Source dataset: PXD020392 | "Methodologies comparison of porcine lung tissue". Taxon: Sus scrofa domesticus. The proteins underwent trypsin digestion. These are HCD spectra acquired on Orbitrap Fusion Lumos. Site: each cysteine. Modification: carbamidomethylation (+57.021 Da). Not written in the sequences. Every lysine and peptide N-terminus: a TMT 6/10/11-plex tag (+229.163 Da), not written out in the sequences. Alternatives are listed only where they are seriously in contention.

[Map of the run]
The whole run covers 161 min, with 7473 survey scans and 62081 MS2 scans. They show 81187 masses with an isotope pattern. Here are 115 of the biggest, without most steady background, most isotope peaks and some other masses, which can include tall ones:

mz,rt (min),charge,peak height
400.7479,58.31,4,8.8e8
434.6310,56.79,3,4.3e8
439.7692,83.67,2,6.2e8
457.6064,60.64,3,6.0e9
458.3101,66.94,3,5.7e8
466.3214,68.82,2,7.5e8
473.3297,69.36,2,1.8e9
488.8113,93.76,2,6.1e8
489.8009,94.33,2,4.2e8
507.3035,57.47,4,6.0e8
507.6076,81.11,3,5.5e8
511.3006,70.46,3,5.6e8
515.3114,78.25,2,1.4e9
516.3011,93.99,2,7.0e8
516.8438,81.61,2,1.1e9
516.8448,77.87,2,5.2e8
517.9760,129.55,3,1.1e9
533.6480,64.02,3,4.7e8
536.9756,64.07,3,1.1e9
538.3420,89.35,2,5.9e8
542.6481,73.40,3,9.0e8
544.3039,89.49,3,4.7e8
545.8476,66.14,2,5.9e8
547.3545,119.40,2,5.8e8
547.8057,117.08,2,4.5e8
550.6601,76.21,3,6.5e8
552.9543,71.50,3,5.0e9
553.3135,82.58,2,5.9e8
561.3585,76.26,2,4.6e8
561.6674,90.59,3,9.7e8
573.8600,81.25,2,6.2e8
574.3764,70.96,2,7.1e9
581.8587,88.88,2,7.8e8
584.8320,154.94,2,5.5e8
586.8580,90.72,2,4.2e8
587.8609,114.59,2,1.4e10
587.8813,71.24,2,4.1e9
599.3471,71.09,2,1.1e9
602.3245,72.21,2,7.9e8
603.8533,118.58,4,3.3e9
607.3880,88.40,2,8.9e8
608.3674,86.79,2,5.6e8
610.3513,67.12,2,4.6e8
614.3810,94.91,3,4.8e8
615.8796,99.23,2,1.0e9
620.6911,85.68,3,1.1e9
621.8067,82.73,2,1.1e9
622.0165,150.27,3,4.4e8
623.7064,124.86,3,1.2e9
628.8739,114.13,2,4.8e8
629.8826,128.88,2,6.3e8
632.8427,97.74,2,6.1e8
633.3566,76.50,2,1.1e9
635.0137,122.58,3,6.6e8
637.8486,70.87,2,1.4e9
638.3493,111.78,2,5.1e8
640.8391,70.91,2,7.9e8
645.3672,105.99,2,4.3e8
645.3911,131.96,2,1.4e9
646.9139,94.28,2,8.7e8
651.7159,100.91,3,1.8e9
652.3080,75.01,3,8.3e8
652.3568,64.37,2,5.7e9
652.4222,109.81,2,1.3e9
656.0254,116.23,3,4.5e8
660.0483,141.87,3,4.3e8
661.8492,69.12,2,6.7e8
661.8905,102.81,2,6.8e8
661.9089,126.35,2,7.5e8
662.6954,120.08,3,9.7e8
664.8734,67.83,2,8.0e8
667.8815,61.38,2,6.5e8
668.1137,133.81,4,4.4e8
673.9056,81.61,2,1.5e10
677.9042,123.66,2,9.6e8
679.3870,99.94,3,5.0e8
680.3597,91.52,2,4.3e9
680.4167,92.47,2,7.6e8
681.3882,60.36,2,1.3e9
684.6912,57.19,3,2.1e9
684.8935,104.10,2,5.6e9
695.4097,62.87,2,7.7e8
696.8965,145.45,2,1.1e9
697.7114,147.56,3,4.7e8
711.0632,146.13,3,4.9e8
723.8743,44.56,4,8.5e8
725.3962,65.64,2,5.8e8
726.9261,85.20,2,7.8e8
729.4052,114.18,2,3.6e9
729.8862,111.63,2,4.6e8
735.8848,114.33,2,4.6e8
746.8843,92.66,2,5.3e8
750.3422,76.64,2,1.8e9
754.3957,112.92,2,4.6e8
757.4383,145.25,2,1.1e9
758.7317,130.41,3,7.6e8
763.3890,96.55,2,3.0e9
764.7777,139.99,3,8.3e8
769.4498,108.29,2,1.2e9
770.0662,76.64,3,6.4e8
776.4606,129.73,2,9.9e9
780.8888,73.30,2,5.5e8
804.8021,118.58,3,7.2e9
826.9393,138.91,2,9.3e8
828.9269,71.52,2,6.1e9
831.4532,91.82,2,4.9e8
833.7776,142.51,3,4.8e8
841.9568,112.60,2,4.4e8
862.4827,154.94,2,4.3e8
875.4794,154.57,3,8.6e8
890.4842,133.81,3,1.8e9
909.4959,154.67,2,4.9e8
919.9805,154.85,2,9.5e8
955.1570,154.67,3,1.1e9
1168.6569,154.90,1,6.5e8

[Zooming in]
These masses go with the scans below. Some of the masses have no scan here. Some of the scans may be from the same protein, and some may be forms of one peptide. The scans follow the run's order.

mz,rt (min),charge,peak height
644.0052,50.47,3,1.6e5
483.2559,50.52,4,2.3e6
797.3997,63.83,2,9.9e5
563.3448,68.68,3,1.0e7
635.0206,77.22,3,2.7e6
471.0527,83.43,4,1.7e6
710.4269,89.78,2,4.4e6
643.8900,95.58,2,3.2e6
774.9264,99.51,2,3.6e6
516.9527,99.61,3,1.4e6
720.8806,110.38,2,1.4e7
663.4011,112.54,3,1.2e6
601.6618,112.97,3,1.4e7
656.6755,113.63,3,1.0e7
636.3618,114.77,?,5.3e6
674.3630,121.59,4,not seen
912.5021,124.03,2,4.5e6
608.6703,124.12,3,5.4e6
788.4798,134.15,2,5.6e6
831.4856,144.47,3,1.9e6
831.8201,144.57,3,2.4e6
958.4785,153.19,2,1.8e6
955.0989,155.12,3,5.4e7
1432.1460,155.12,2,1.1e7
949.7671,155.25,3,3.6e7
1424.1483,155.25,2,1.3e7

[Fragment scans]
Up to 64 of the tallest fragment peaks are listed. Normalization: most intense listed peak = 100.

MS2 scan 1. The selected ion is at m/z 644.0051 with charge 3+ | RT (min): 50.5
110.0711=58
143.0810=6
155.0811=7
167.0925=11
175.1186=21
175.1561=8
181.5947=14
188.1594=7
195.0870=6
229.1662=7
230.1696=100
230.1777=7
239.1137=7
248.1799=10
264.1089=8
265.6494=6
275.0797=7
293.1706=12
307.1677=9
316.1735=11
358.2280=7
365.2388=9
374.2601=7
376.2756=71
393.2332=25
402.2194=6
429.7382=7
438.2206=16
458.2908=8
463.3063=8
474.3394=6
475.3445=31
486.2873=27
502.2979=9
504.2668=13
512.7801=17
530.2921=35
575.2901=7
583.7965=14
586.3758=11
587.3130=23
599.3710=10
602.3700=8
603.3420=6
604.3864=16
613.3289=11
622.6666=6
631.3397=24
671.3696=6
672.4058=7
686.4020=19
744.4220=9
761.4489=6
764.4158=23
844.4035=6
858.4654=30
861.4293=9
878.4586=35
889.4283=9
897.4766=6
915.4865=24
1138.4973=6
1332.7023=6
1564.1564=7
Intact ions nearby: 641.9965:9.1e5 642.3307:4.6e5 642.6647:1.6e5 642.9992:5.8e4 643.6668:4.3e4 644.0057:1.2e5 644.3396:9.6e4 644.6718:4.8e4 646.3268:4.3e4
Candidates, best first:
* YHTINGHNCEVK, probability 99%
Peak labels:
* 110.07 = imm. H
* 167.09 = internal GH-CO
* 195.09 = internal GH
* 230.17 = whole tag
* 239.11 = internal HT
* 265.65 = b2 2+
* 275.08 = internal NC
* 307.17 = b3-H2O 2+
* 316.17 = b3 2+
* 365.24 = a1
* 376.28 = y1
* 393.23 = b1
* 429.74 = b5 2+
* 475.34 = y2
* 502.30 = a2
* 530.29 = b2
* 575.29 = b8-NH3 2+
* 583.80 = b8 2+
* 586.38 = y3-H2O
* 603.34 = a3
* 604.39 = y3
* 613.33 = b3-H2O
* 631.34 = b3
* 744.42 = b4
* 764.42 = y4
* 858.47 = b5
* 861.43 = y5-NH3
* 878.46 = y5
* 897.48 = b6-H2O
* 915.49 = b6

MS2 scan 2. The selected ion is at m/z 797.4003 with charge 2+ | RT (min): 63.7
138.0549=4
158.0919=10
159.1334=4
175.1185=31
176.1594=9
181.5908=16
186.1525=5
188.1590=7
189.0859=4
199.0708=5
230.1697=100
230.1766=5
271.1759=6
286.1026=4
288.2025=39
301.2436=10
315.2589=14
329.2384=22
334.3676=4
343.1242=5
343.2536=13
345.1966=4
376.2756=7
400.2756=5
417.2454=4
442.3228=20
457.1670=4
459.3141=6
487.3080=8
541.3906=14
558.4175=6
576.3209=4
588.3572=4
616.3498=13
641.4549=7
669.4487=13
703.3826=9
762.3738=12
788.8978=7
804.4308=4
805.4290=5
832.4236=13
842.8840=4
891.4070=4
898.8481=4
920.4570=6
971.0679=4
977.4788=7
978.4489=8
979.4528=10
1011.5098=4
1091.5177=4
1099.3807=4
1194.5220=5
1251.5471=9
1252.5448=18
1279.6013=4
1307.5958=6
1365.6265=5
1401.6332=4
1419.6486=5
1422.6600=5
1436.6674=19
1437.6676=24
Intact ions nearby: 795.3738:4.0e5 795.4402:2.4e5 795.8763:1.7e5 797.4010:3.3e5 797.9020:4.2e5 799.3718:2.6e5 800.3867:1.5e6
Candidates, best first:
* LGSESESGNSEIR, probability 99%
Peak labels:
* 158.09 = y1-NH3
* 175.12 = y1
* 230.17 = whole tag
* 271.18 = y2-NH3
* 288.20 = y2
* 315.26 = a1
* 343.25 = b1
* 400.28 = b2
* 417.25 = y3
* 459.31 = a3
* 487.31 = b3
* 588.36 = a4
* 616.35 = b4
* 703.38 = b5
* 762.37 = y7
* 804.43 = a6
* 832.42 = b6
* 978.45 = y9
* 979.45 = y9 isotope
* 1194.52 = y11
* 1251.55 = y12

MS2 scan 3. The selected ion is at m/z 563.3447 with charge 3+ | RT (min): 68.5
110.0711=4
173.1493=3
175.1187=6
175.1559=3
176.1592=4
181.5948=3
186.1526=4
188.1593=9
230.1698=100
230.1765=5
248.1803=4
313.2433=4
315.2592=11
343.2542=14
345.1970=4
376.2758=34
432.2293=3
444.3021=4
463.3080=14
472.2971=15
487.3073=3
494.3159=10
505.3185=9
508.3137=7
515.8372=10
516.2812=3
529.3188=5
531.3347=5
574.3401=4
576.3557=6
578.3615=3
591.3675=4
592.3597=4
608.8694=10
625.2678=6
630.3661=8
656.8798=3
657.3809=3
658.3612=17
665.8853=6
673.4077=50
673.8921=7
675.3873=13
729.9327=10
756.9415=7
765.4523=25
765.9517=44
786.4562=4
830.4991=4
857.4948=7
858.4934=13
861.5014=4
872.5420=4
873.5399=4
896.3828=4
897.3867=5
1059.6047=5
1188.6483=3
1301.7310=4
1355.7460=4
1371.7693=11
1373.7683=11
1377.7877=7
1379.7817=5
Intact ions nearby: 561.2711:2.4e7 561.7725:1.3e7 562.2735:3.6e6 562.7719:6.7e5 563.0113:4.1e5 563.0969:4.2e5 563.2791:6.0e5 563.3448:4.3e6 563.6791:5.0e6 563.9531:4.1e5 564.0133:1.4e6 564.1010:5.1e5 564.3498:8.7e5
Candidates, best first:
* LEGEKPAEK, probability 99%
Peak labels:
* 230.17 = whole tag
* 315.26 = a1
* 343.25 = b1
* 376.28 = y1
* 444.30 = a2
* 472.30 = b2
* 487.31 = y2-H2O
* 505.32 = y2
* 508.31 = b5 2+
* 515.84 = y5 2+
* 529.32 = b3
* 576.36 = y3
* 592.36 = b7 2+
* 608.87 = y7 2+
* 630.37 = a4
* 656.88 = b8 2+
* 657.38 = b8 2+ isotope
* 658.36 = b4
* 673.41 = y4

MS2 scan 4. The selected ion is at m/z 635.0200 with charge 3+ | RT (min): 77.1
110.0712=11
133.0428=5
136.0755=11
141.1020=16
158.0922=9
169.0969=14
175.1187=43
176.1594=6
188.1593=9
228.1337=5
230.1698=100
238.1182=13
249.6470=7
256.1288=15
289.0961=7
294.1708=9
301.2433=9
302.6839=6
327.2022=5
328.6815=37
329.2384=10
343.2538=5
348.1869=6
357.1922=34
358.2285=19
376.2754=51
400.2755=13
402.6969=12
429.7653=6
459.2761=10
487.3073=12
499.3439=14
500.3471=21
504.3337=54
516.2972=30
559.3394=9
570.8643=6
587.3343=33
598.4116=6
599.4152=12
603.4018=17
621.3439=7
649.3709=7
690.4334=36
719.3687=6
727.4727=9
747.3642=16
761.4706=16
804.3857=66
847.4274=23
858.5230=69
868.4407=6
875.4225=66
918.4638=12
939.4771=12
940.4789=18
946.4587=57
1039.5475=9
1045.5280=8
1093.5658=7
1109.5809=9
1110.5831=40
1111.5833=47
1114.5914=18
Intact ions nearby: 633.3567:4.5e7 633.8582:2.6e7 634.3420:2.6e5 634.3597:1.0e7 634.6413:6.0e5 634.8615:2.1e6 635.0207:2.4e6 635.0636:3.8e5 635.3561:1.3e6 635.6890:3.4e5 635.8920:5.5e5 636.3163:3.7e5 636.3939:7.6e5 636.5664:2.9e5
Candidates, best first:
* QTGACGAAVPASVQK, probability 99%
Peak labels:
* 133.04 = imm. C(cam)
* 141.10 = internal PA-CO
* 169.10 = internal PA
* 228.13 = internal VQ
* 230.17 = whole tag
* 238.12 = internal PAS-H2O
* 256.13 = internal PAS
* 289.10 = internal GAC
* 358.23 = b1
* 376.28 = y1
* 429.77 = y6 2+
* 459.28 = b2
* 487.31 = y2-NH3
* 504.33 = y2
* 516.30 = b3
* 559.34 = a4
* 587.33 = b4
* 603.40 = y3
* 690.43 = y4
* 719.37 = a5
* 747.36 = b5
* 761.47 = y5
* 804.39 = b6
* 847.43 = a7
* 858.52 = y6
* 875.42 = b7
* 918.46 = a8
* 946.46 = b8
* 1045.53 = b9

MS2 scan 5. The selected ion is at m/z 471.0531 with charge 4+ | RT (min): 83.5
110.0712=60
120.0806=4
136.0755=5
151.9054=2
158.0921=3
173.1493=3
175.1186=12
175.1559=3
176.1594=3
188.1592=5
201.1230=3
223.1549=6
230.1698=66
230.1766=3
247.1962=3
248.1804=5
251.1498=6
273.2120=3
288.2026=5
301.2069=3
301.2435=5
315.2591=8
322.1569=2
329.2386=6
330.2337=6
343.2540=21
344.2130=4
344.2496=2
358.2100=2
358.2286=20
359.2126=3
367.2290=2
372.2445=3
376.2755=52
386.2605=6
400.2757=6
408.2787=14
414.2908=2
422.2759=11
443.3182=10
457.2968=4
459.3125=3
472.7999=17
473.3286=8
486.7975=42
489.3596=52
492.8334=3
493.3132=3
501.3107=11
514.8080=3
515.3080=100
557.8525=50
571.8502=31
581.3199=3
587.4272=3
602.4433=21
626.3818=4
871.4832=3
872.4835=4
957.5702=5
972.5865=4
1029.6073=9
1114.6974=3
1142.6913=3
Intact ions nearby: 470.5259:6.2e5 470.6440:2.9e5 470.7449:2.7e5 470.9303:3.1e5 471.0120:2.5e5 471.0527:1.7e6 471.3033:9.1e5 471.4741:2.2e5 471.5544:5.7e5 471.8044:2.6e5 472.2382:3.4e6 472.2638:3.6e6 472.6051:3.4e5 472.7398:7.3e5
Candidates, best first:
* KQGAEGLHLIK, probability 99%
Peak labels:
* 110.07 = imm. H
* 223.15 = internal LH-CO
* 230.17 = whole tag
* 251.15 = internal LH
* 376.28 = y1
* 422.28 = b4 2+
* 486.80 = b5 2+
* 489.36 = y2
* 515.31 = b6 2+
* 571.85 = b7 2+
* 587.43 = b1
* 602.44 = y3
* 972.59 = b5
* 1029.61 = b6
* 1114.70 = a7
* 1142.69 = b7

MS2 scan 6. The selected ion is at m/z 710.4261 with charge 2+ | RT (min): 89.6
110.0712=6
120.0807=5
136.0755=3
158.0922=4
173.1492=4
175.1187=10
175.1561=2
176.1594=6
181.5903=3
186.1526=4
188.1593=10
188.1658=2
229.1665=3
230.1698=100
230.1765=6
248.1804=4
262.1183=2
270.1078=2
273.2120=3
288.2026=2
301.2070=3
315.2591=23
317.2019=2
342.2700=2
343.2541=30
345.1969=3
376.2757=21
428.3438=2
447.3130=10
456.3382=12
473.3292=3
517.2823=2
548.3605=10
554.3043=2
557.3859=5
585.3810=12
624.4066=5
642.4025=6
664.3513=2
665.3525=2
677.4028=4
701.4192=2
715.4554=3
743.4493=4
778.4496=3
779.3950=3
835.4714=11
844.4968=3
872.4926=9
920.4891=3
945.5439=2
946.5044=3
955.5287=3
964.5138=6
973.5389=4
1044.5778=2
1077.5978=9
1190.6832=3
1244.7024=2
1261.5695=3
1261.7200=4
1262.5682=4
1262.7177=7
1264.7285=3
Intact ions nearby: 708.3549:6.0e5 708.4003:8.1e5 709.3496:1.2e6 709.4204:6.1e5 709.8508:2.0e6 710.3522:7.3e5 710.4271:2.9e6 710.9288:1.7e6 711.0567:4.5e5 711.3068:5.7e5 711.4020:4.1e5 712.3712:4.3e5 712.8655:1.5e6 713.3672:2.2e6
Candidates, best first:
* ILEGTETAK, probability 99%
Peak labels:
* 230.17 = whole tag
* 315.26 = a1
* 343.25 = b1
* 376.28 = y1
* 428.34 = a2
* 447.31 = y2
* 456.34 = b2
* 548.36 = y3
* 557.39 = a3
* 585.38 = b3
* 642.40 = b4
* 677.40 = y4
* 701.42 = p-H2O 2+
* 715.46 = a5
* 743.45 = b5
* 778.45 = y5
* 835.47 = y6
* 844.50 = a6
* 872.49 = b6
* 945.54 = a7
* 946.50 = y7-H2O
* 955.53 = b7-H2O
* 964.51 = y7
* 973.54 = b7
* 1044.58 = b8
* 1077.60 = y8

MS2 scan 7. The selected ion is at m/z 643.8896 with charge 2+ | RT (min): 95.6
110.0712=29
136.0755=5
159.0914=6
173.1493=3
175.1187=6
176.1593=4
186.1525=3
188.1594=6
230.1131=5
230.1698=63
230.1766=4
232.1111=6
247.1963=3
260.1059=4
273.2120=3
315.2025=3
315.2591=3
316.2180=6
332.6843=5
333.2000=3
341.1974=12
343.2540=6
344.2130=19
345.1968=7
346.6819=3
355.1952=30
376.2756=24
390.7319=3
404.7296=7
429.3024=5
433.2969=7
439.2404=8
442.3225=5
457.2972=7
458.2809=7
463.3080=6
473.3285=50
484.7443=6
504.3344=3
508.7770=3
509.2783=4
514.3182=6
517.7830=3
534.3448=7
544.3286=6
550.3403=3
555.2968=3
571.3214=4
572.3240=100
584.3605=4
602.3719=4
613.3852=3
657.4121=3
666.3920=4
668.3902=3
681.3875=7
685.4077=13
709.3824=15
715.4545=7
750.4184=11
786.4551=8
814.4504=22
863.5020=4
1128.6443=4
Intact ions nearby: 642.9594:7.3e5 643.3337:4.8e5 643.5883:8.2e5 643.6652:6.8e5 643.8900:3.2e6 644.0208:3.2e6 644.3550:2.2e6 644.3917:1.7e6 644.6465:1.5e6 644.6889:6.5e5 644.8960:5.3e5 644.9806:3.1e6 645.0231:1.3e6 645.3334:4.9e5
Candidates, best first:
* NLDLEPK, probability 99%
Peak labels:
* 230.17 = whole tag
* 316.22 = a1
* 344.21 = b1
* 376.28 = y1
* 429.30 = a2
* 457.30 = b2
* 473.33 = y2
* 544.33 = a3
* 555.30 = b3-NH3
* 572.32 = b3
* 584.36 = y3-H2O
* 602.37 = y3
* 657.41 = a4
* 685.41 = b4
* 715.45 = y4
* 786.46 = a5
* 814.45 = b5
Apparently also in the isolation window: DLNHVCVISETGK (3+, m/z 644.02): y2 433.30, b2 458.28, y3 534.34, b4 709.38, y5 750.42, y6 863.50

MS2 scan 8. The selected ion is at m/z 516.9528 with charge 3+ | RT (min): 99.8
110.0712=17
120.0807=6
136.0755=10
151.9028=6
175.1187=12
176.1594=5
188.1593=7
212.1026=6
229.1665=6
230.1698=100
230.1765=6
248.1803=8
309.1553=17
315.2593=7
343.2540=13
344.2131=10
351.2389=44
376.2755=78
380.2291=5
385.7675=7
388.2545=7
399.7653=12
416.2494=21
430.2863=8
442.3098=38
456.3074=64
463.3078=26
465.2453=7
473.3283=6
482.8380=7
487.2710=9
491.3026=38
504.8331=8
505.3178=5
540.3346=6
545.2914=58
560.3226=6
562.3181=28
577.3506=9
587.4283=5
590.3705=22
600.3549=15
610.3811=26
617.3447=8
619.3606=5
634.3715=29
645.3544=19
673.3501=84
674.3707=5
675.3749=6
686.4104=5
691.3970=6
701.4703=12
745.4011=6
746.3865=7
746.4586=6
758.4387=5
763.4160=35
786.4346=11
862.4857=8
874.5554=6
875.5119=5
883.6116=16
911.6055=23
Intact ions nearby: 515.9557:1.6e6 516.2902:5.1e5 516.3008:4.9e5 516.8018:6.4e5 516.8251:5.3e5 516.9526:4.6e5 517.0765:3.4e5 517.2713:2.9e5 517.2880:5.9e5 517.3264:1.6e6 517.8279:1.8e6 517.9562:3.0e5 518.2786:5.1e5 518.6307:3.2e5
Candidates, best first:
* WEQIEGNSK, probability 99%
Peak labels:
* 230.17 = whole tag
* 376.28 = y1
* 388.25 = a1
* 416.25 = b1
* 463.31 = y2
* 545.29 = b2
* 560.32 = y3-NH3
* 577.35 = y3
* 617.34 = y4-NH3
* 634.37 = y4
* 645.35 = a3
* 673.35 = b3
* 745.40 = y5-H2O
* 746.39 = y5-NH3
* 758.44 = a4
* 763.42 = y5
* 786.43 = b4

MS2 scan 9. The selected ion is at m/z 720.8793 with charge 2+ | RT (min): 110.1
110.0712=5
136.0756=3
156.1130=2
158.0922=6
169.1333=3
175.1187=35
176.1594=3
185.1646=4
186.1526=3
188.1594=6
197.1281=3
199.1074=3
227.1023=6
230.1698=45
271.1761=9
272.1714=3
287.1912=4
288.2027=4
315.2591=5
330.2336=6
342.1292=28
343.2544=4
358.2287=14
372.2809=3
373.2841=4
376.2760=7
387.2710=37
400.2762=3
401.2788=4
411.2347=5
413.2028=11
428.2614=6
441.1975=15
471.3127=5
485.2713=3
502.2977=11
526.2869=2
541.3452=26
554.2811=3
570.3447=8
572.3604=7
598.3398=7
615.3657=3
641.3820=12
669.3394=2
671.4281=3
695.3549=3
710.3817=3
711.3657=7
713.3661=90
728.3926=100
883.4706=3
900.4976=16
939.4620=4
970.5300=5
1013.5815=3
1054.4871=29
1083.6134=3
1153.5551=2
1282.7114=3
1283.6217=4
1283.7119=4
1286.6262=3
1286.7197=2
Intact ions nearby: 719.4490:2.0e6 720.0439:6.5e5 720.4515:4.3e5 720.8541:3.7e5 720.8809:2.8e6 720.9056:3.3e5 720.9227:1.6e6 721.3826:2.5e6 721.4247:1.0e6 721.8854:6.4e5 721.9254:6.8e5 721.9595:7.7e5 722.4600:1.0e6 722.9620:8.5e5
Candidates, best first:
* LN(-17.03)GTDPEDVIR, probability 70%
Peak labels:
* 158.09 = y1-NH3
* 175.12 = y1
* 199.11 = internal PE-CO
* 227.10 = internal PE
* 230.17 = whole tag
* 271.18 = y2-NH3
* 288.20 = y2
* 315.26 = a1
* 342.13 = internal DPE
* 343.25 = b1
* 387.27 = y3
* 441.20 = internal PEDV
* 485.27 = y4-NH3
* 502.30 = y4
* 554.28 = internal PEDVI
* 570.34 = a4
* 598.34 = b4
* 695.35 = b5-H2O
* 710.38 = y6-H2O
* 711.37 = y6-NH3
* 713.37 = b5
* 728.39 = y6
* 939.46 = b7
* 1054.49 = b8
* 1153.56 = b9

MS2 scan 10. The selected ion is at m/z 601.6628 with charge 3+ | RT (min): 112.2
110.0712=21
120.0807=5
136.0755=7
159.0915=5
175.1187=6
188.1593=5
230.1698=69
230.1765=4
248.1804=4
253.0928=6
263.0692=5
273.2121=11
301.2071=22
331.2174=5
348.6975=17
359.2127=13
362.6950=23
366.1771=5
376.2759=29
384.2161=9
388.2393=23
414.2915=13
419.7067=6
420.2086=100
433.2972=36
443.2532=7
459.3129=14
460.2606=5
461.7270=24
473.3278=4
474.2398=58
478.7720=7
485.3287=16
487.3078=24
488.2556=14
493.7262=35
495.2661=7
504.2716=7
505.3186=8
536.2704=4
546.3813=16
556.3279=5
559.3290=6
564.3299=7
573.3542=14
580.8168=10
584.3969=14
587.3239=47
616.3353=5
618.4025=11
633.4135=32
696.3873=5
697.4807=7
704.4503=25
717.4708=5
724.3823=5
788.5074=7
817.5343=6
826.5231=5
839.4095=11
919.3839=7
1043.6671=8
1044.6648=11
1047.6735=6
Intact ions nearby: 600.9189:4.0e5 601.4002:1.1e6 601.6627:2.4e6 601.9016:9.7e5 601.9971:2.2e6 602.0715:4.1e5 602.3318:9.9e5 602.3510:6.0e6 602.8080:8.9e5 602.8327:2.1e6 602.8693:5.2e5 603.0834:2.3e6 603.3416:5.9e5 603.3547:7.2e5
Candidates, best first:
* EDLHDM(+15.99)LASLGK, probability 99%
Peak labels:
* 110.07 = imm. H
* 230.17 = whole tag
* 253.09 = internal HD
* 263.07 = internal DM(+15.99)
* 331.22 = a1
* 359.21 = b1
* 362.70 = b4 2+
* 366.18 = internal DLH
* 376.28 = y1
* 420.21 = b5 2+
* 433.30 = y2
* 474.24 = b2
* 493.73 = b6 2+
* 546.38 = y3
* 559.33 = a3
* 587.32 = b3
* 633.41 = y4
* 696.39 = a4
* 704.45 = y5
* 724.38 = b4
* 817.53 = y6
* 839.41 = b5
Apparently also in the isolation window: ALAVLEK (2+, m/z 601.40): b2 414.29, b3 485.33, y2 505.32, b4 584.40, y3 618.40, b5 697.48, y4 717.47, y5 788.51, b6 826.52

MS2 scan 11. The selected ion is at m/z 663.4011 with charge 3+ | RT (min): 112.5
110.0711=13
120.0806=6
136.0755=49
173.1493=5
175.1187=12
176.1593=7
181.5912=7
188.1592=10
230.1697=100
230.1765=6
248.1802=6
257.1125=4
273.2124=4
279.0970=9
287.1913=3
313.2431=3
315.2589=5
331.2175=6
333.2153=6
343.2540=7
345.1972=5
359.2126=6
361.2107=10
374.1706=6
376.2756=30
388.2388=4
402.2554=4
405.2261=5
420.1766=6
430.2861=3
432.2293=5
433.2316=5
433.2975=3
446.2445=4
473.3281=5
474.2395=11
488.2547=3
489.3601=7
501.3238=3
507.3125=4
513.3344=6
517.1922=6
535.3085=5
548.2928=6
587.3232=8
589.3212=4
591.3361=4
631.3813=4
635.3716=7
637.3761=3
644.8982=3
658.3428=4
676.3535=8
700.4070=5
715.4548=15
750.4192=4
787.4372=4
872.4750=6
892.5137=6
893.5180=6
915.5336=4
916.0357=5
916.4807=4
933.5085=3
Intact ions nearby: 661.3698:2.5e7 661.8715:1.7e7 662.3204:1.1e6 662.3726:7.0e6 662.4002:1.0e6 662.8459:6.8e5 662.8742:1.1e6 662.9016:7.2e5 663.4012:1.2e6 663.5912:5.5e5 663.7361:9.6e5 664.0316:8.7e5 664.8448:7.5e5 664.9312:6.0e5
Candidates, best first:
* DELLSEKPEIK, probability 99%
Peak labels:
* 230.17 = whole tag
* 345.20 = b1
* 376.28 = y1
* 446.24 = a2
* 474.24 = b2
* 489.36 = y2
* 587.32 = b3
* 637.38 = b7 2+
* 644.90 = y7 2+
* 700.41 = b4
* 715.45 = y4
* 750.42 = b9 2+
* 787.44 = b5
* 916.48 = b6

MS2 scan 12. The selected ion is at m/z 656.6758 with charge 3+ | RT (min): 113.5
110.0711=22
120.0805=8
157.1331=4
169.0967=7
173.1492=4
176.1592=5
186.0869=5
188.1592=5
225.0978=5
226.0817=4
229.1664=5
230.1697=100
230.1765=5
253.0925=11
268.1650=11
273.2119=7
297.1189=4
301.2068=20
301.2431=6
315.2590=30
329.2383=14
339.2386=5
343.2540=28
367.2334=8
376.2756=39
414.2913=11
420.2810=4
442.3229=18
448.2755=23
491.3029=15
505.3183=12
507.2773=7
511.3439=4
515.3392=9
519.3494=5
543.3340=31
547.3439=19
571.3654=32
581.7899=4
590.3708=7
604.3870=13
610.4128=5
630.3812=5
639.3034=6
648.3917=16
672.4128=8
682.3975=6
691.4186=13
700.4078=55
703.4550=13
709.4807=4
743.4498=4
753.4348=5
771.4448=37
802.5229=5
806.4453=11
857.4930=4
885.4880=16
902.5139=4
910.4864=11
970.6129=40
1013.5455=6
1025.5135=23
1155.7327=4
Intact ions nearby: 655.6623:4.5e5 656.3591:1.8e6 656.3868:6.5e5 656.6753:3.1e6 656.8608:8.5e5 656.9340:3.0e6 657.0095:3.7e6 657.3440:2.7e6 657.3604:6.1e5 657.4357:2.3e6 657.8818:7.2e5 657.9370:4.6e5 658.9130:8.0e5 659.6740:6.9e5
Candidates, best first:
* AFVTFDDHDTVDK, probability 99%
Peak labels:
* 110.07 = imm. H
* 120.08 = imm. F
* 230.17 = whole tag
* 273.21 = a1
* 301.21 = b1
* 376.28 = y1
* 420.28 = a2
* 448.28 = b2
* 491.30 = y2
* 519.35 = a3
* 547.34 = b3
* 581.79 = b8 2+
* 590.37 = y3
* 630.38 = b4-H2O
* 639.30 = b9 2+
* 648.39 = b4
* 691.42 = y4
* 806.45 = y5
* 910.49 = b6
* 1025.51 = b7

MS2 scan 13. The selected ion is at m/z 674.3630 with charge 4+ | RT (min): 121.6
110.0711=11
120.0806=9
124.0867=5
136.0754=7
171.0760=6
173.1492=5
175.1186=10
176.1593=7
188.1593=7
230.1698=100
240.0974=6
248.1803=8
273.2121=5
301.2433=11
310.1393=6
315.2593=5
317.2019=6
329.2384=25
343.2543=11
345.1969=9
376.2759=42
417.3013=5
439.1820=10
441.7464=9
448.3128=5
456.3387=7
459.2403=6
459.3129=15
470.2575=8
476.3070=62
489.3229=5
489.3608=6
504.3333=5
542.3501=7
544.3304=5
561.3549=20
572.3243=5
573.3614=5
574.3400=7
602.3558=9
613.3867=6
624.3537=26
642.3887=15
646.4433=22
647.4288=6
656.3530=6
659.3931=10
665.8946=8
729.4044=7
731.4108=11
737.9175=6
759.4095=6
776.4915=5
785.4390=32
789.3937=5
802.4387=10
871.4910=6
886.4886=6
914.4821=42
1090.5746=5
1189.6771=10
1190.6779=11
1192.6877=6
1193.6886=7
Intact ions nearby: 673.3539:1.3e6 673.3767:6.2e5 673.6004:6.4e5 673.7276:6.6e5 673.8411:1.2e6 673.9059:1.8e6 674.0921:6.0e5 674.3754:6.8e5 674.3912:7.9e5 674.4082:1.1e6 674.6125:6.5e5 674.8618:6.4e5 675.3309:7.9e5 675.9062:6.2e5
Candidates, best first:
* VFPPDEIEQVSNKDDM(+15.99)K, probability 90%
Peak labels:
* 120.08 = imm. F
* 230.17 = whole tag
* 301.24 = a1
* 310.14 = internal PPD
* 329.24 = b1
* 376.28 = y1
* 439.18 = internal PPDE
* 448.31 = a2
* 459.31 = y2-CH4SO
* 470.26 = internal IEQV
* 476.31 = b2
* 573.36 = b3
* 574.34 = y3-CH4SO
* 624.35 = y7-CH4SO 2+
* 656.35 = y7 2+
* 785.44 = b5
* 886.49 = a6
* 914.48 = b6

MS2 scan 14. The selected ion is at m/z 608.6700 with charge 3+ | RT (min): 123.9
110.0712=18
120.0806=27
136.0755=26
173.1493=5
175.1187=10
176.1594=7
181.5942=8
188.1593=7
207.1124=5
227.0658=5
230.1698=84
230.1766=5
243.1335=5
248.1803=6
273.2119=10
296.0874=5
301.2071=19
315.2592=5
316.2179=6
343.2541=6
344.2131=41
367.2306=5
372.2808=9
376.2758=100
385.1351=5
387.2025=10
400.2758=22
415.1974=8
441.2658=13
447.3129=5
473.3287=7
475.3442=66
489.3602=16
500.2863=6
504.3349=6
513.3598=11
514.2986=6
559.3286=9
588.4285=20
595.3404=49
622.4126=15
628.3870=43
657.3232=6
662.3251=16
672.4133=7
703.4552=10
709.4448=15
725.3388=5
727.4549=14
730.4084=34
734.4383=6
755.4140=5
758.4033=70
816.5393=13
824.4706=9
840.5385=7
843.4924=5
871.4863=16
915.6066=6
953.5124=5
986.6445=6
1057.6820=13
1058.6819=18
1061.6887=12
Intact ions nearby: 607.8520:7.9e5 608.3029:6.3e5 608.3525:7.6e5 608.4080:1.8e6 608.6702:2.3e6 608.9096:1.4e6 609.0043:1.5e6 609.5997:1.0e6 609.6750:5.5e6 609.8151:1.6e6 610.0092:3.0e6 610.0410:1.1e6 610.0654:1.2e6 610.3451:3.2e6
Candidates, best first:
* NPPGYLEDSFVK, probability 99%
Peak labels:
* 120.08 = imm. F
* 136.08 = imm. Y
* 230.17 = whole tag
* 243.13 = internal LE
* 316.22 = a1
* 344.21 = b1
* 376.28 = y1
* 415.20 = internal PPGY
* 441.27 = b2
* 475.34 = y2
* 595.34 = b4
* 622.41 = y3
* 657.32 = internal PPGYLE
* 709.44 = y4
* 730.41 = a5
* 758.40 = b5
* 824.47 = y5
* 843.49 = a6
* 871.49 = b6
* 953.51 = y6

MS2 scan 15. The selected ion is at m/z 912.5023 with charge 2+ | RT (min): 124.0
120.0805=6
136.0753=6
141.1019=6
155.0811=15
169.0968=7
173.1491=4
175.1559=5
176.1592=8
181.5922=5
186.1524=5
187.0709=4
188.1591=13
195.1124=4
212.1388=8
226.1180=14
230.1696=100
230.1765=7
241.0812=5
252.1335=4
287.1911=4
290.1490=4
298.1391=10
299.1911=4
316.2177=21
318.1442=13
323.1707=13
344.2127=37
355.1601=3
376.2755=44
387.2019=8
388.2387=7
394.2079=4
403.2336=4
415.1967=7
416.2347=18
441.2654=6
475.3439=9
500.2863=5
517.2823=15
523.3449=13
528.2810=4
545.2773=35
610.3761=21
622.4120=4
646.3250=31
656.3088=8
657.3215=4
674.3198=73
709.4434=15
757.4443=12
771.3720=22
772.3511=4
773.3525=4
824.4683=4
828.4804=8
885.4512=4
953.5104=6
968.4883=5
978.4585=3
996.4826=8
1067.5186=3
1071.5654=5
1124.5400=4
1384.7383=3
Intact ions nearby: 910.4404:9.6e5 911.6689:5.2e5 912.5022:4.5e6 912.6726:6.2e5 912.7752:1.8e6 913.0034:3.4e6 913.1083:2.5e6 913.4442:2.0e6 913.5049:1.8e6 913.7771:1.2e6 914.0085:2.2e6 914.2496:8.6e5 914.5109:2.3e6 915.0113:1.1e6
The same neutral mass as scan 14, in a different charge state and at about the same time. The peaks in common include scan 14's b1, b2, y1, y2, y3, y4, y5 and y6.
Candidates, best first:
* NPPGYLEDSFVK, probability 99%
Peak labels:
* 120.08 = imm. F
* 136.08 = imm. Y
* 230.17 = whole tag
* 252.13 = internal PPG
* 316.22 = a1
* 318.14 = internal PGY
* 344.21 = b1
* 376.28 = y1
* 415.20 = internal PPGY
* 441.27 = b2
* 475.34 = y2
* 528.28 = internal PPGYL
* 622.41 = y3
* 657.32 = internal PPGYLE
* 709.44 = y4
* 824.47 = y5
* 953.51 = y6
Apparently also in the isolation window: GEEEPPQAGPAEEDGGEAFSFK (3+, m/z 912.77): b2 416.23, y2 523.34, b3 545.28, y3 610.38, b4 674.32, y4 757.44, b5 771.37, y5 828.48, b7 996.48, b8 1067.52, y8 1071.57, b9 1124.54

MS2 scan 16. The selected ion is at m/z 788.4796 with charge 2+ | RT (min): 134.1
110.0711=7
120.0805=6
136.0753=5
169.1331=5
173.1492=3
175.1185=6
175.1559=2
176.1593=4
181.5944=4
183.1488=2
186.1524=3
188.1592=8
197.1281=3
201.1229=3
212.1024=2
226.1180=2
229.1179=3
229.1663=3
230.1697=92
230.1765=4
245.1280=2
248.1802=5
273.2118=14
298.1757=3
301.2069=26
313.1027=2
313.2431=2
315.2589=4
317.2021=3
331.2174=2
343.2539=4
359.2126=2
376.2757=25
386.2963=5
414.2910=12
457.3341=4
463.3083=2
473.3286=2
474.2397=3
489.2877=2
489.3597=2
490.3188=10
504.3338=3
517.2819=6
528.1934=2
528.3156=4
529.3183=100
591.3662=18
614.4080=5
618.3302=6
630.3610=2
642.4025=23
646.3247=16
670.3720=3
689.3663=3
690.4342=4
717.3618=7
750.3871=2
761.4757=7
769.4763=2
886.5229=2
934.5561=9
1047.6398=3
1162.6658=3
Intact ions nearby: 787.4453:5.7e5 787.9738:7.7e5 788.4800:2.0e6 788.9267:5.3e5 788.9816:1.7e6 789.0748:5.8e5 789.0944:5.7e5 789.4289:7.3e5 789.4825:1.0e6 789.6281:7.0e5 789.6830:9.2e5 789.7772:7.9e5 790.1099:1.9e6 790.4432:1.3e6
Candidates, best first:
* AIDIFPVTNK, probability 99%
Peak labels:
* 120.08 = imm. F
* 169.13 = internal PV-CO
* 197.13 = internal PV
* 201.12 = internal VT
* 229.12 = internal ID
* 230.17 = whole tag
* 245.13 = internal FP
* 273.21 = a1
* 298.18 = internal PVT
* 301.21 = b1
* 376.28 = y1
* 386.30 = a2
* 414.29 = b2
* 490.32 = y2
* 529.32 = b3
* 591.37 = y3
* 614.41 = a4
* 642.40 = b4
* 690.43 = y4
* 769.48 = y5-H2O
* 886.52 = b6
* 934.56 = y6
* 1047.64 = y7
* 1162.67 = y8

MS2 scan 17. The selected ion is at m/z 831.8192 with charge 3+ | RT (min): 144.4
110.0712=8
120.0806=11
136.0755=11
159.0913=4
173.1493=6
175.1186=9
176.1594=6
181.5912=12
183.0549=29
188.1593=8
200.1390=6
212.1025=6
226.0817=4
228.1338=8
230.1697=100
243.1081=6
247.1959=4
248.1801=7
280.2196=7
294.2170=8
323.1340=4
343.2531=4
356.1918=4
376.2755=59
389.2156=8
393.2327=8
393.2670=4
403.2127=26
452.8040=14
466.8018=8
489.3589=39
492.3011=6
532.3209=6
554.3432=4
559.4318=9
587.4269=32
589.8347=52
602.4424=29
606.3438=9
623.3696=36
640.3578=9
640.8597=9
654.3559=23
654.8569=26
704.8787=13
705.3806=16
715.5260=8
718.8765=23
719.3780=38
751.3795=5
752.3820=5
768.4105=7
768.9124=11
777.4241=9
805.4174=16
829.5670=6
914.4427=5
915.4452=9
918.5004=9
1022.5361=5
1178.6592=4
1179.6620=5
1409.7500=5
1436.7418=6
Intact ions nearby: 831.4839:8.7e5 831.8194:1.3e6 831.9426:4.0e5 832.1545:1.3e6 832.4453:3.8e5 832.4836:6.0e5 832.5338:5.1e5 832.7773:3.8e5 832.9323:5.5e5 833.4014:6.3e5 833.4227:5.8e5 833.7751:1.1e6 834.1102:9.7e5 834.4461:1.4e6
Candidates, best first:
* KPTFMDEEVQNILIK at M+1, probability 99%
Peak labels:
* 120.08 = imm. F
* 230.17 = whole tag
* 294.22 = b1 2+
* 356.19 = internal QNI
* 376.28 = y1
* 393.27 = b3 2+
* 466.80 = b4 2+
* 489.36 = y2
* 532.32 = b5 2+
* 559.43 = a1
* 587.43 = b1
* 589.83 = b6 2+
* 602.44 = y3
* 654.36 = b7 2+
* 654.86 = b7 2+ isotope
* 715.53 = y4
* 718.88 = b8 2+
* 719.38 = b8 2+ isotope
* 768.41 = b9 2+
* 768.91 = b9 2+ isotope
* 829.57 = y5
* 1178.66 = b6
* 1179.66 = b6 isotope
* 1436.74 = b8

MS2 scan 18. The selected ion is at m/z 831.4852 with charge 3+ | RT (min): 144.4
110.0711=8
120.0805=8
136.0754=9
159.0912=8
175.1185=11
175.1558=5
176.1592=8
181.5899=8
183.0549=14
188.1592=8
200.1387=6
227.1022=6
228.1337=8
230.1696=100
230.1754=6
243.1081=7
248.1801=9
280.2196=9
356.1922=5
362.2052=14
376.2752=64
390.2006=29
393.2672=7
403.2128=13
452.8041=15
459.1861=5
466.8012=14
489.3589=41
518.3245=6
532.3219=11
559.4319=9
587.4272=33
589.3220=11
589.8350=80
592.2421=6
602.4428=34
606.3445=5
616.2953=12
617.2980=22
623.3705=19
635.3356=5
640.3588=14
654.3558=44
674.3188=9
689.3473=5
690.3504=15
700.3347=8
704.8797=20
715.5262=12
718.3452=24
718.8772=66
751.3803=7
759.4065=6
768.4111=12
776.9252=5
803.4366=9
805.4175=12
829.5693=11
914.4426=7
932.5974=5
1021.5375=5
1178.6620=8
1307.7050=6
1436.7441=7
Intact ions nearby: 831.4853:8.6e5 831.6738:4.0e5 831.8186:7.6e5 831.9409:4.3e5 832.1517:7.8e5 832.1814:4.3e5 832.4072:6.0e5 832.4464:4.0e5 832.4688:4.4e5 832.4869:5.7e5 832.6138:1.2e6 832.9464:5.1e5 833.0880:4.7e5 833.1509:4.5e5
Candidates, best first:
* KPTFMDEEVQNILIK, probability 99%
Peak labels:
* 120.08 = imm. F
* 200.14 = internal VQ-CO
* 228.13 = internal VQ
* 230.17 = whole tag
* 243.11 = internal QN
* 356.19 = internal QNI
* 376.28 = y1
* 393.27 = b3 2+
* 466.80 = b4 2+
* 489.36 = y2
* 532.32 = b5 2+
* 559.43 = a1
* 587.43 = b1
* 589.84 = b6 2+
* 592.24 = internal PTFMD
* 602.44 = y3
* 654.36 = b7 2+
* 715.53 = y4
* 718.88 = b8 2+
* 759.41 = b9-H2O 2+
* 768.41 = b9 2+
* 829.57 = y5
* 932.60 = b4
* 1178.66 = b6
* 1307.71 = b7
* 1436.74 = b8

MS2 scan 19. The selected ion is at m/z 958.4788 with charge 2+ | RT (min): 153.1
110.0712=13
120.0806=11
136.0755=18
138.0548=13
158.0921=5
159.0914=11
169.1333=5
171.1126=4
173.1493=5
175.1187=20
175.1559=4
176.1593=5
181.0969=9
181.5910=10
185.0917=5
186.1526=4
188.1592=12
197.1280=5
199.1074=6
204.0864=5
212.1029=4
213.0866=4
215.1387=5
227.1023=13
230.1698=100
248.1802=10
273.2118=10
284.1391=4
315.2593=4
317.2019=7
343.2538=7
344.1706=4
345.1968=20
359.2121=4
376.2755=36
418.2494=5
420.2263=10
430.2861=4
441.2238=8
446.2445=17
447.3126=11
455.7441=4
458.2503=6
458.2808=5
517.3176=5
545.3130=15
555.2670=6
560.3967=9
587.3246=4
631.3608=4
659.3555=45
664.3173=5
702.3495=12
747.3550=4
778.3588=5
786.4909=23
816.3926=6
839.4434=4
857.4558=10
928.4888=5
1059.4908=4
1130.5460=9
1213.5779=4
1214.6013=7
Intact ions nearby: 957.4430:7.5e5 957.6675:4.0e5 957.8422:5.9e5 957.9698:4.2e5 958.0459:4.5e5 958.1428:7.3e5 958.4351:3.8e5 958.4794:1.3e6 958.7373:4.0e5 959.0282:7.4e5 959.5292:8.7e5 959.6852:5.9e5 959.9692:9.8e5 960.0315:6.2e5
Candidates, best first:
* DLEDNWGATLNPWR, probability 99%
Peak labels:
* 158.09 = y1-NH3
* 159.09 = imm. W
* 175.12 = y1
* 230.17 = whole tag
* 317.20 = a1
* 344.17 = y2-NH3
* 345.20 = b1
* 420.23 = y7-H2O 2+
* 430.29 = a2
* 441.22 = y3-NH3
* 458.25 = y3
* 458.28 = b2
* 555.27 = y4-NH3
* 587.32 = b3
* 702.35 = b4
* 816.39 = b5
* 839.44 = y7-H2O
* 857.46 = y7
* 1059.49 = b7
* 1213.58 = b9-H2O
* 1214.60 = y10

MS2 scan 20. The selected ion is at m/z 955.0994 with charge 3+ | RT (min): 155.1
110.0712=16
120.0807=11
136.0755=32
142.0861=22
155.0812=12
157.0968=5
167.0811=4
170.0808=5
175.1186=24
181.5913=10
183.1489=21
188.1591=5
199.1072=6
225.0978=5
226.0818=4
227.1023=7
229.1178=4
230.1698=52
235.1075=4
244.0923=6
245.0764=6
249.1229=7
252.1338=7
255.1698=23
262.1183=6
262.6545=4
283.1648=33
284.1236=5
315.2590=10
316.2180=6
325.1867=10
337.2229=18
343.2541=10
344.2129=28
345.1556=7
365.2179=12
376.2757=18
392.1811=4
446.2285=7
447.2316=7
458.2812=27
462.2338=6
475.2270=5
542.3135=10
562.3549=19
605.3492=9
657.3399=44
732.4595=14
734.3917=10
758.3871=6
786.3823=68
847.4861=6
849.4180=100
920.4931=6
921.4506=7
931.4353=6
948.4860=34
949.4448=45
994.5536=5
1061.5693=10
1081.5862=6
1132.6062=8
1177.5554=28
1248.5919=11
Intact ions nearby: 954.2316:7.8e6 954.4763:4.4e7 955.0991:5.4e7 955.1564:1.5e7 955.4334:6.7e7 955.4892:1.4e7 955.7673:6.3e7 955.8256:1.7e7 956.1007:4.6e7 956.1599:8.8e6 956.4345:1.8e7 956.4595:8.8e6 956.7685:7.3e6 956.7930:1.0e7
Candidates, best first:
* NPTDEYLDAMMNEAP(+15.99)GPINFTMF, probability 55%
* NPTDEYLDAMM(+15.99)NEAPGPINFTMF, probability 10%
* NPTDEYLDAM(+15.99)MNEAPGPINFTMF, probability 10%
* NPTDEYLDAMMNEAPGPINFTM(+15.99)F, probability 10%
Peak labels, taking the likeliest candidate:
* 120.08 = imm. F
* 136.08 = imm. Y
* 230.17 = whole tag
* 316.22 = a1
* 325.19 = internal PIN
* 344.21 = b1
* 392.18 = internal YLD
* 542.31 = b3
* 657.34 = b4
* 758.39 = a5
* 786.38 = b5
* 921.45 = a6
* 931.44 = b6-H2O
* 949.44 = b6
* 1177.56 = b8
* 1248.59 = b9

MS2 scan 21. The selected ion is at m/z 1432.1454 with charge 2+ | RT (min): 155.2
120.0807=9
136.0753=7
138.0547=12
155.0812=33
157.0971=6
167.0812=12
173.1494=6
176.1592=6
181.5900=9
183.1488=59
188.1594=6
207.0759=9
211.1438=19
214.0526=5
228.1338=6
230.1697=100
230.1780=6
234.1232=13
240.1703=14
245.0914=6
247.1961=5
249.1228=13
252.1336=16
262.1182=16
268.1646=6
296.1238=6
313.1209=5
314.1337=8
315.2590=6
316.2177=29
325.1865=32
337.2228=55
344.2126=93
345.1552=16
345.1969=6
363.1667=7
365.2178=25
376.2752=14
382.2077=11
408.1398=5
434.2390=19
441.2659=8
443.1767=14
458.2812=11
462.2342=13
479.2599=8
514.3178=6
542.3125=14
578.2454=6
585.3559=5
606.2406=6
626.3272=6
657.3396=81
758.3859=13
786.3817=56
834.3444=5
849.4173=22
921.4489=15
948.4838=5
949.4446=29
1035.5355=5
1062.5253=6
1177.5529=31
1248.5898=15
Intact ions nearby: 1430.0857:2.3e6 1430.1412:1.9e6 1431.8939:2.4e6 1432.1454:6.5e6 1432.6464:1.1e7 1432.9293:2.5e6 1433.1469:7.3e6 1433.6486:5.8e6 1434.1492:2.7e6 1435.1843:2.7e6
Candidates, best first:
* NPTDEYLDAMMNEAPGPINFTM(+15.99)F, probability 50%
* NPTDEYLDAMMNEAP(+15.99)GPINFTMF, probability 25%
* NPTDEYLDAM(+15.99)MNEAPGPINFTMF, probability 5%
* NPTDEYLDAMM(+15.99)NEAPGPINFTMF, probability 5%
Peak labels, taking the likeliest candidate:
* 120.08 = imm. F
* 136.08 = imm. Y
* 230.17 = whole tag
* 249.12 = y2-CH4SO
* 252.13 = internal PGP
* 268.16 = internal GPI
* 296.12 = internal PTD-H2O
* 313.12 = y2
* 314.13 = internal PTD
* 316.22 = a1
* 325.19 = internal PIN
* 344.21 = b1
* 345.16 = internal NFT-H2O
* 363.17 = internal NFT
* 365.22 = internal PGPI
* 382.21 = internal GPIN
* 408.14 = internal DEY
* 441.27 = b2
* 443.18 = internal PTDE
* 479.26 = internal PGPIN
* 514.32 = a3
* 542.31 = b3
* 606.24 = internal PTDEY
* 626.33 = internal PGPINF
* 657.34 = b4
* 758.39 = a5
* 786.38 = b5
* 921.45 = a6
* 949.44 = b6
* 1062.53 = b7
* 1177.55 = b8
* 1248.59 = b9

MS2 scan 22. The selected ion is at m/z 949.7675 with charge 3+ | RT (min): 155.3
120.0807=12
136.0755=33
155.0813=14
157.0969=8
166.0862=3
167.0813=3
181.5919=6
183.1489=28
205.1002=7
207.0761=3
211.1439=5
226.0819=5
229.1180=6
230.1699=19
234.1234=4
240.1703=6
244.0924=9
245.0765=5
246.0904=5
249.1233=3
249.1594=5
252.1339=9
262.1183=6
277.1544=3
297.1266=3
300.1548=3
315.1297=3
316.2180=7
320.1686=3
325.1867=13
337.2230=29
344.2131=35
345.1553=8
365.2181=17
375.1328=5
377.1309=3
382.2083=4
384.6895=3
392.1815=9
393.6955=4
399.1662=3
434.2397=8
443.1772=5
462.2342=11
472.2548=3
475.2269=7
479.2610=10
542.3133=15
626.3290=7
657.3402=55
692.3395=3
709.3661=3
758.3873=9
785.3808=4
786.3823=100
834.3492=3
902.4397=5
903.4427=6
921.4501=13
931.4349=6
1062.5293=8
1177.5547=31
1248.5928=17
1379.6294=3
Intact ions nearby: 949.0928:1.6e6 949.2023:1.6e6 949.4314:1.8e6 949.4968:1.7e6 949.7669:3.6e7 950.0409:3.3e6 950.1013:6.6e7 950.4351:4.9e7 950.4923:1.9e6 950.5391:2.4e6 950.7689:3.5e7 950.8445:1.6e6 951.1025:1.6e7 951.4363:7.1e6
Candidates, best first:
* NPTDEYLDAMMNEAPGPINFTMF, probability 90%
Peak labels:
* 120.08 = imm. F
* 136.08 = imm. Y
* 155.08 = internal PG
* 166.09 = y1
* 183.15 = internal PI-CO
* 211.14 = internal PI
* 226.08 = internal NE-H2O
* 229.12 = internal LD
* 230.17 = whole tag
* 234.12 = internal NF-CO
* 244.09 = internal NE
* 245.08 = internal DE
* 246.09 = internal MN
* 249.12 = internal FT
* 249.16 = internal YL-CO
* 252.13 = internal PGP
* 262.12 = internal NF
* 277.15 = internal YL
* 297.13 = y2
* 300.15 = internal LDA
* 315.13 = internal NEA
* 316.22 = a1
* 325.19 = internal PIN
* 344.21 = b1
* 365.22 = internal PGPI
* 375.13 = internal MNE
* 377.13 = internal MMN
* 382.21 = internal GPIN
* 392.18 = internal YLD
* 443.18 = internal PTDE
* 472.25 = internal PINF
* 479.26 = internal PGPIN
* 542.31 = b3
* 626.33 = internal PGPINF
* 657.34 = b4
* 758.39 = a5
* 786.38 = b5
* 931.43 = b6-H2O
* 1062.53 = b7
* 1177.55 = b8
* 1248.59 = b9
* 1379.63 = b10

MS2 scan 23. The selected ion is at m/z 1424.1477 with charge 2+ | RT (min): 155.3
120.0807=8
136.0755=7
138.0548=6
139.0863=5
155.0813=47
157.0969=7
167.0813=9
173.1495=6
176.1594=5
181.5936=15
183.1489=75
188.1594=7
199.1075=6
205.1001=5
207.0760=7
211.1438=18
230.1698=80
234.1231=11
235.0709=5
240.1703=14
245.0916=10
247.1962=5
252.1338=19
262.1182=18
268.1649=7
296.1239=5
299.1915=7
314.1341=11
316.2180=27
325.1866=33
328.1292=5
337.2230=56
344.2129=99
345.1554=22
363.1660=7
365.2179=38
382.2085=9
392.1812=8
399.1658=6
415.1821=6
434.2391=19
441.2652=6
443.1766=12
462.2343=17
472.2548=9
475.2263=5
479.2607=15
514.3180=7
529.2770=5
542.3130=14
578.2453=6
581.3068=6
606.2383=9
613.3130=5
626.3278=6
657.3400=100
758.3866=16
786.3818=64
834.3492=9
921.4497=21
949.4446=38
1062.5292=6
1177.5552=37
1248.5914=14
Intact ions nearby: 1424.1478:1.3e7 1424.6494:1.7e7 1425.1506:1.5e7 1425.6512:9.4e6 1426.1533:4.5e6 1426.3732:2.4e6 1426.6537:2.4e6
Same neutral mass as scan 22, at another charge and at about the same time. The peaks in common include that scan's b1, b3, b4, b5, b7, b8 and b9.
Candidates, best first:
* NPTDEYLDAMMNEAPGPINFTMF, probability 90%
Peak labels:
* 120.08 = imm. F
* 136.08 = imm. Y
* 230.17 = whole tag
* 252.13 = internal PGP
* 268.16 = internal GPI
* 296.12 = internal PTD-H2O
* 314.13 = internal PTD
* 316.22 = a1
* 325.19 = internal PIN
* 344.21 = b1
* 345.16 = internal NFT-H2O
* 363.17 = internal NFT
* 365.22 = internal PGPI
* 382.21 = internal GPIN
* 392.18 = internal YLD
* 441.27 = b2
* 443.18 = internal PTDE
* 472.25 = internal PINF
* 479.26 = internal PGPIN
* 514.32 = a3
* 542.31 = b3
* 606.24 = internal PTDEY
* 626.33 = internal PGPINF
* 657.34 = b4
* 758.39 = a5
* 786.38 = b5
* 921.45 = a6
* 949.44 = b6
* 1062.53 = b7
* 1177.56 = b8
* 1248.59 = b9

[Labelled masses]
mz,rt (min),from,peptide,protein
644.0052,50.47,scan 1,YHTINGHNCEVK,HNRNPA3
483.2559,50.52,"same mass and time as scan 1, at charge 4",YHTINGHNCEVK,HNRNPA3
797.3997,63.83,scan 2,LGSESESGNSEIR,MRPS22
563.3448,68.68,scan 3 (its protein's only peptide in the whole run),LEGEKPAEK,small monomeric GTPase (A0A8D1XXP8) (rests on one peptide)
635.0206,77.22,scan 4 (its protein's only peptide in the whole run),QTGACGAAVPASVQK,AIMP2 (rests on one peptide)
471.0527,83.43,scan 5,KQGAEGLHLIK,MRPS22
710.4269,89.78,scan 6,ILEGTETAK,MRPS22
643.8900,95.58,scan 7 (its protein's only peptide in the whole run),NLDLEPK,Coilin (A0A8D0R5U0) (rests on one peptide)
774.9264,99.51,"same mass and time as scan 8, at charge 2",WEQIEGNSK,Polypeptide N-acetylgalactosaminyltransferase (A0A480HQC2)
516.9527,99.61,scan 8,WEQIEGNSK,Polypeptide N-acetylgalactosaminyltransferase (A0A480HQC2)
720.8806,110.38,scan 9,LN(-17.03)GTDPEDVIR (uncertain),"MYL12A, if the peptide is right"
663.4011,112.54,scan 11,DELLSEKPEIK,NFIB
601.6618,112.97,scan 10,EDLHDM(+15.99)LASLGK,MYL12A
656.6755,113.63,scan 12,AFVTFDDHDTVDK,HNRNPA3
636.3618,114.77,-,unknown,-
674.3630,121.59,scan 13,VFPPDEIEQVSNKDDM(+15.99)K,MTCH1
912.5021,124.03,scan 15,NPPGYLEDSFVK,NFIB
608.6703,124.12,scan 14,NPPGYLEDSFVK,NFIB
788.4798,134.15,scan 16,AIDIFPVTNK,Inactive C-alpha-formylglycine-generating enzyme 2 (A0A8D1NMV5)
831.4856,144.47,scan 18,KPTFMDEEVQNILIK,MRPS22
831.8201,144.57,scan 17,KPTFMDEEVQNILIK at M+1,MRPS22
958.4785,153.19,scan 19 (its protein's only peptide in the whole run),DLEDNWGATLNPWR,NLRX1 (rests on one peptide)
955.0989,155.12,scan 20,NPTDEYLDAMMNEAP(+15.99)GPINFTMF (site uncertain),MYL12A
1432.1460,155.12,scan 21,NPTDEYLDAMMNEAPGPINFTM(+15.99)F (site uncertain),MYL12A
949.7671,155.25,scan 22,NPTDEYLDAMMNEAPGPINFTMF,MYL12A
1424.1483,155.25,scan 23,NPTDEYLDAMMNEAPGPINFTMF,MYL12A

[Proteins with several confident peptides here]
- Scans 1 and 12: 2 peptides of Heterogeneous nuclear ribonucleoprotein A3 (HNRNPA3, A0A4X1UJV5). These scans cover residues 170-182 and 188-199 of its 379 residues.
- Scans 2, 5, 6, 17 and 18: 4 peptides of Mitochondrial ribosomal protein S22 (MRPS22, A0A4X1TRE7). These scans cover residues 76-103, 169-177 and 341-351 of its 382 residues.
- Scans 10, 20, 21, 22 and 23: 2 peptides of Myosin light chain 12A (MYL12A, F2Z5V6). These scans cover residues 58-92 of its 178 residues. Scan 9 may belong here too.
- Scans 11, 14 and 15: 2 peptides of Nuclear factor 1 (NFIB, A0A4X1WAI0). These scans cover residues 59-69 and 203-214 of its 570 residues.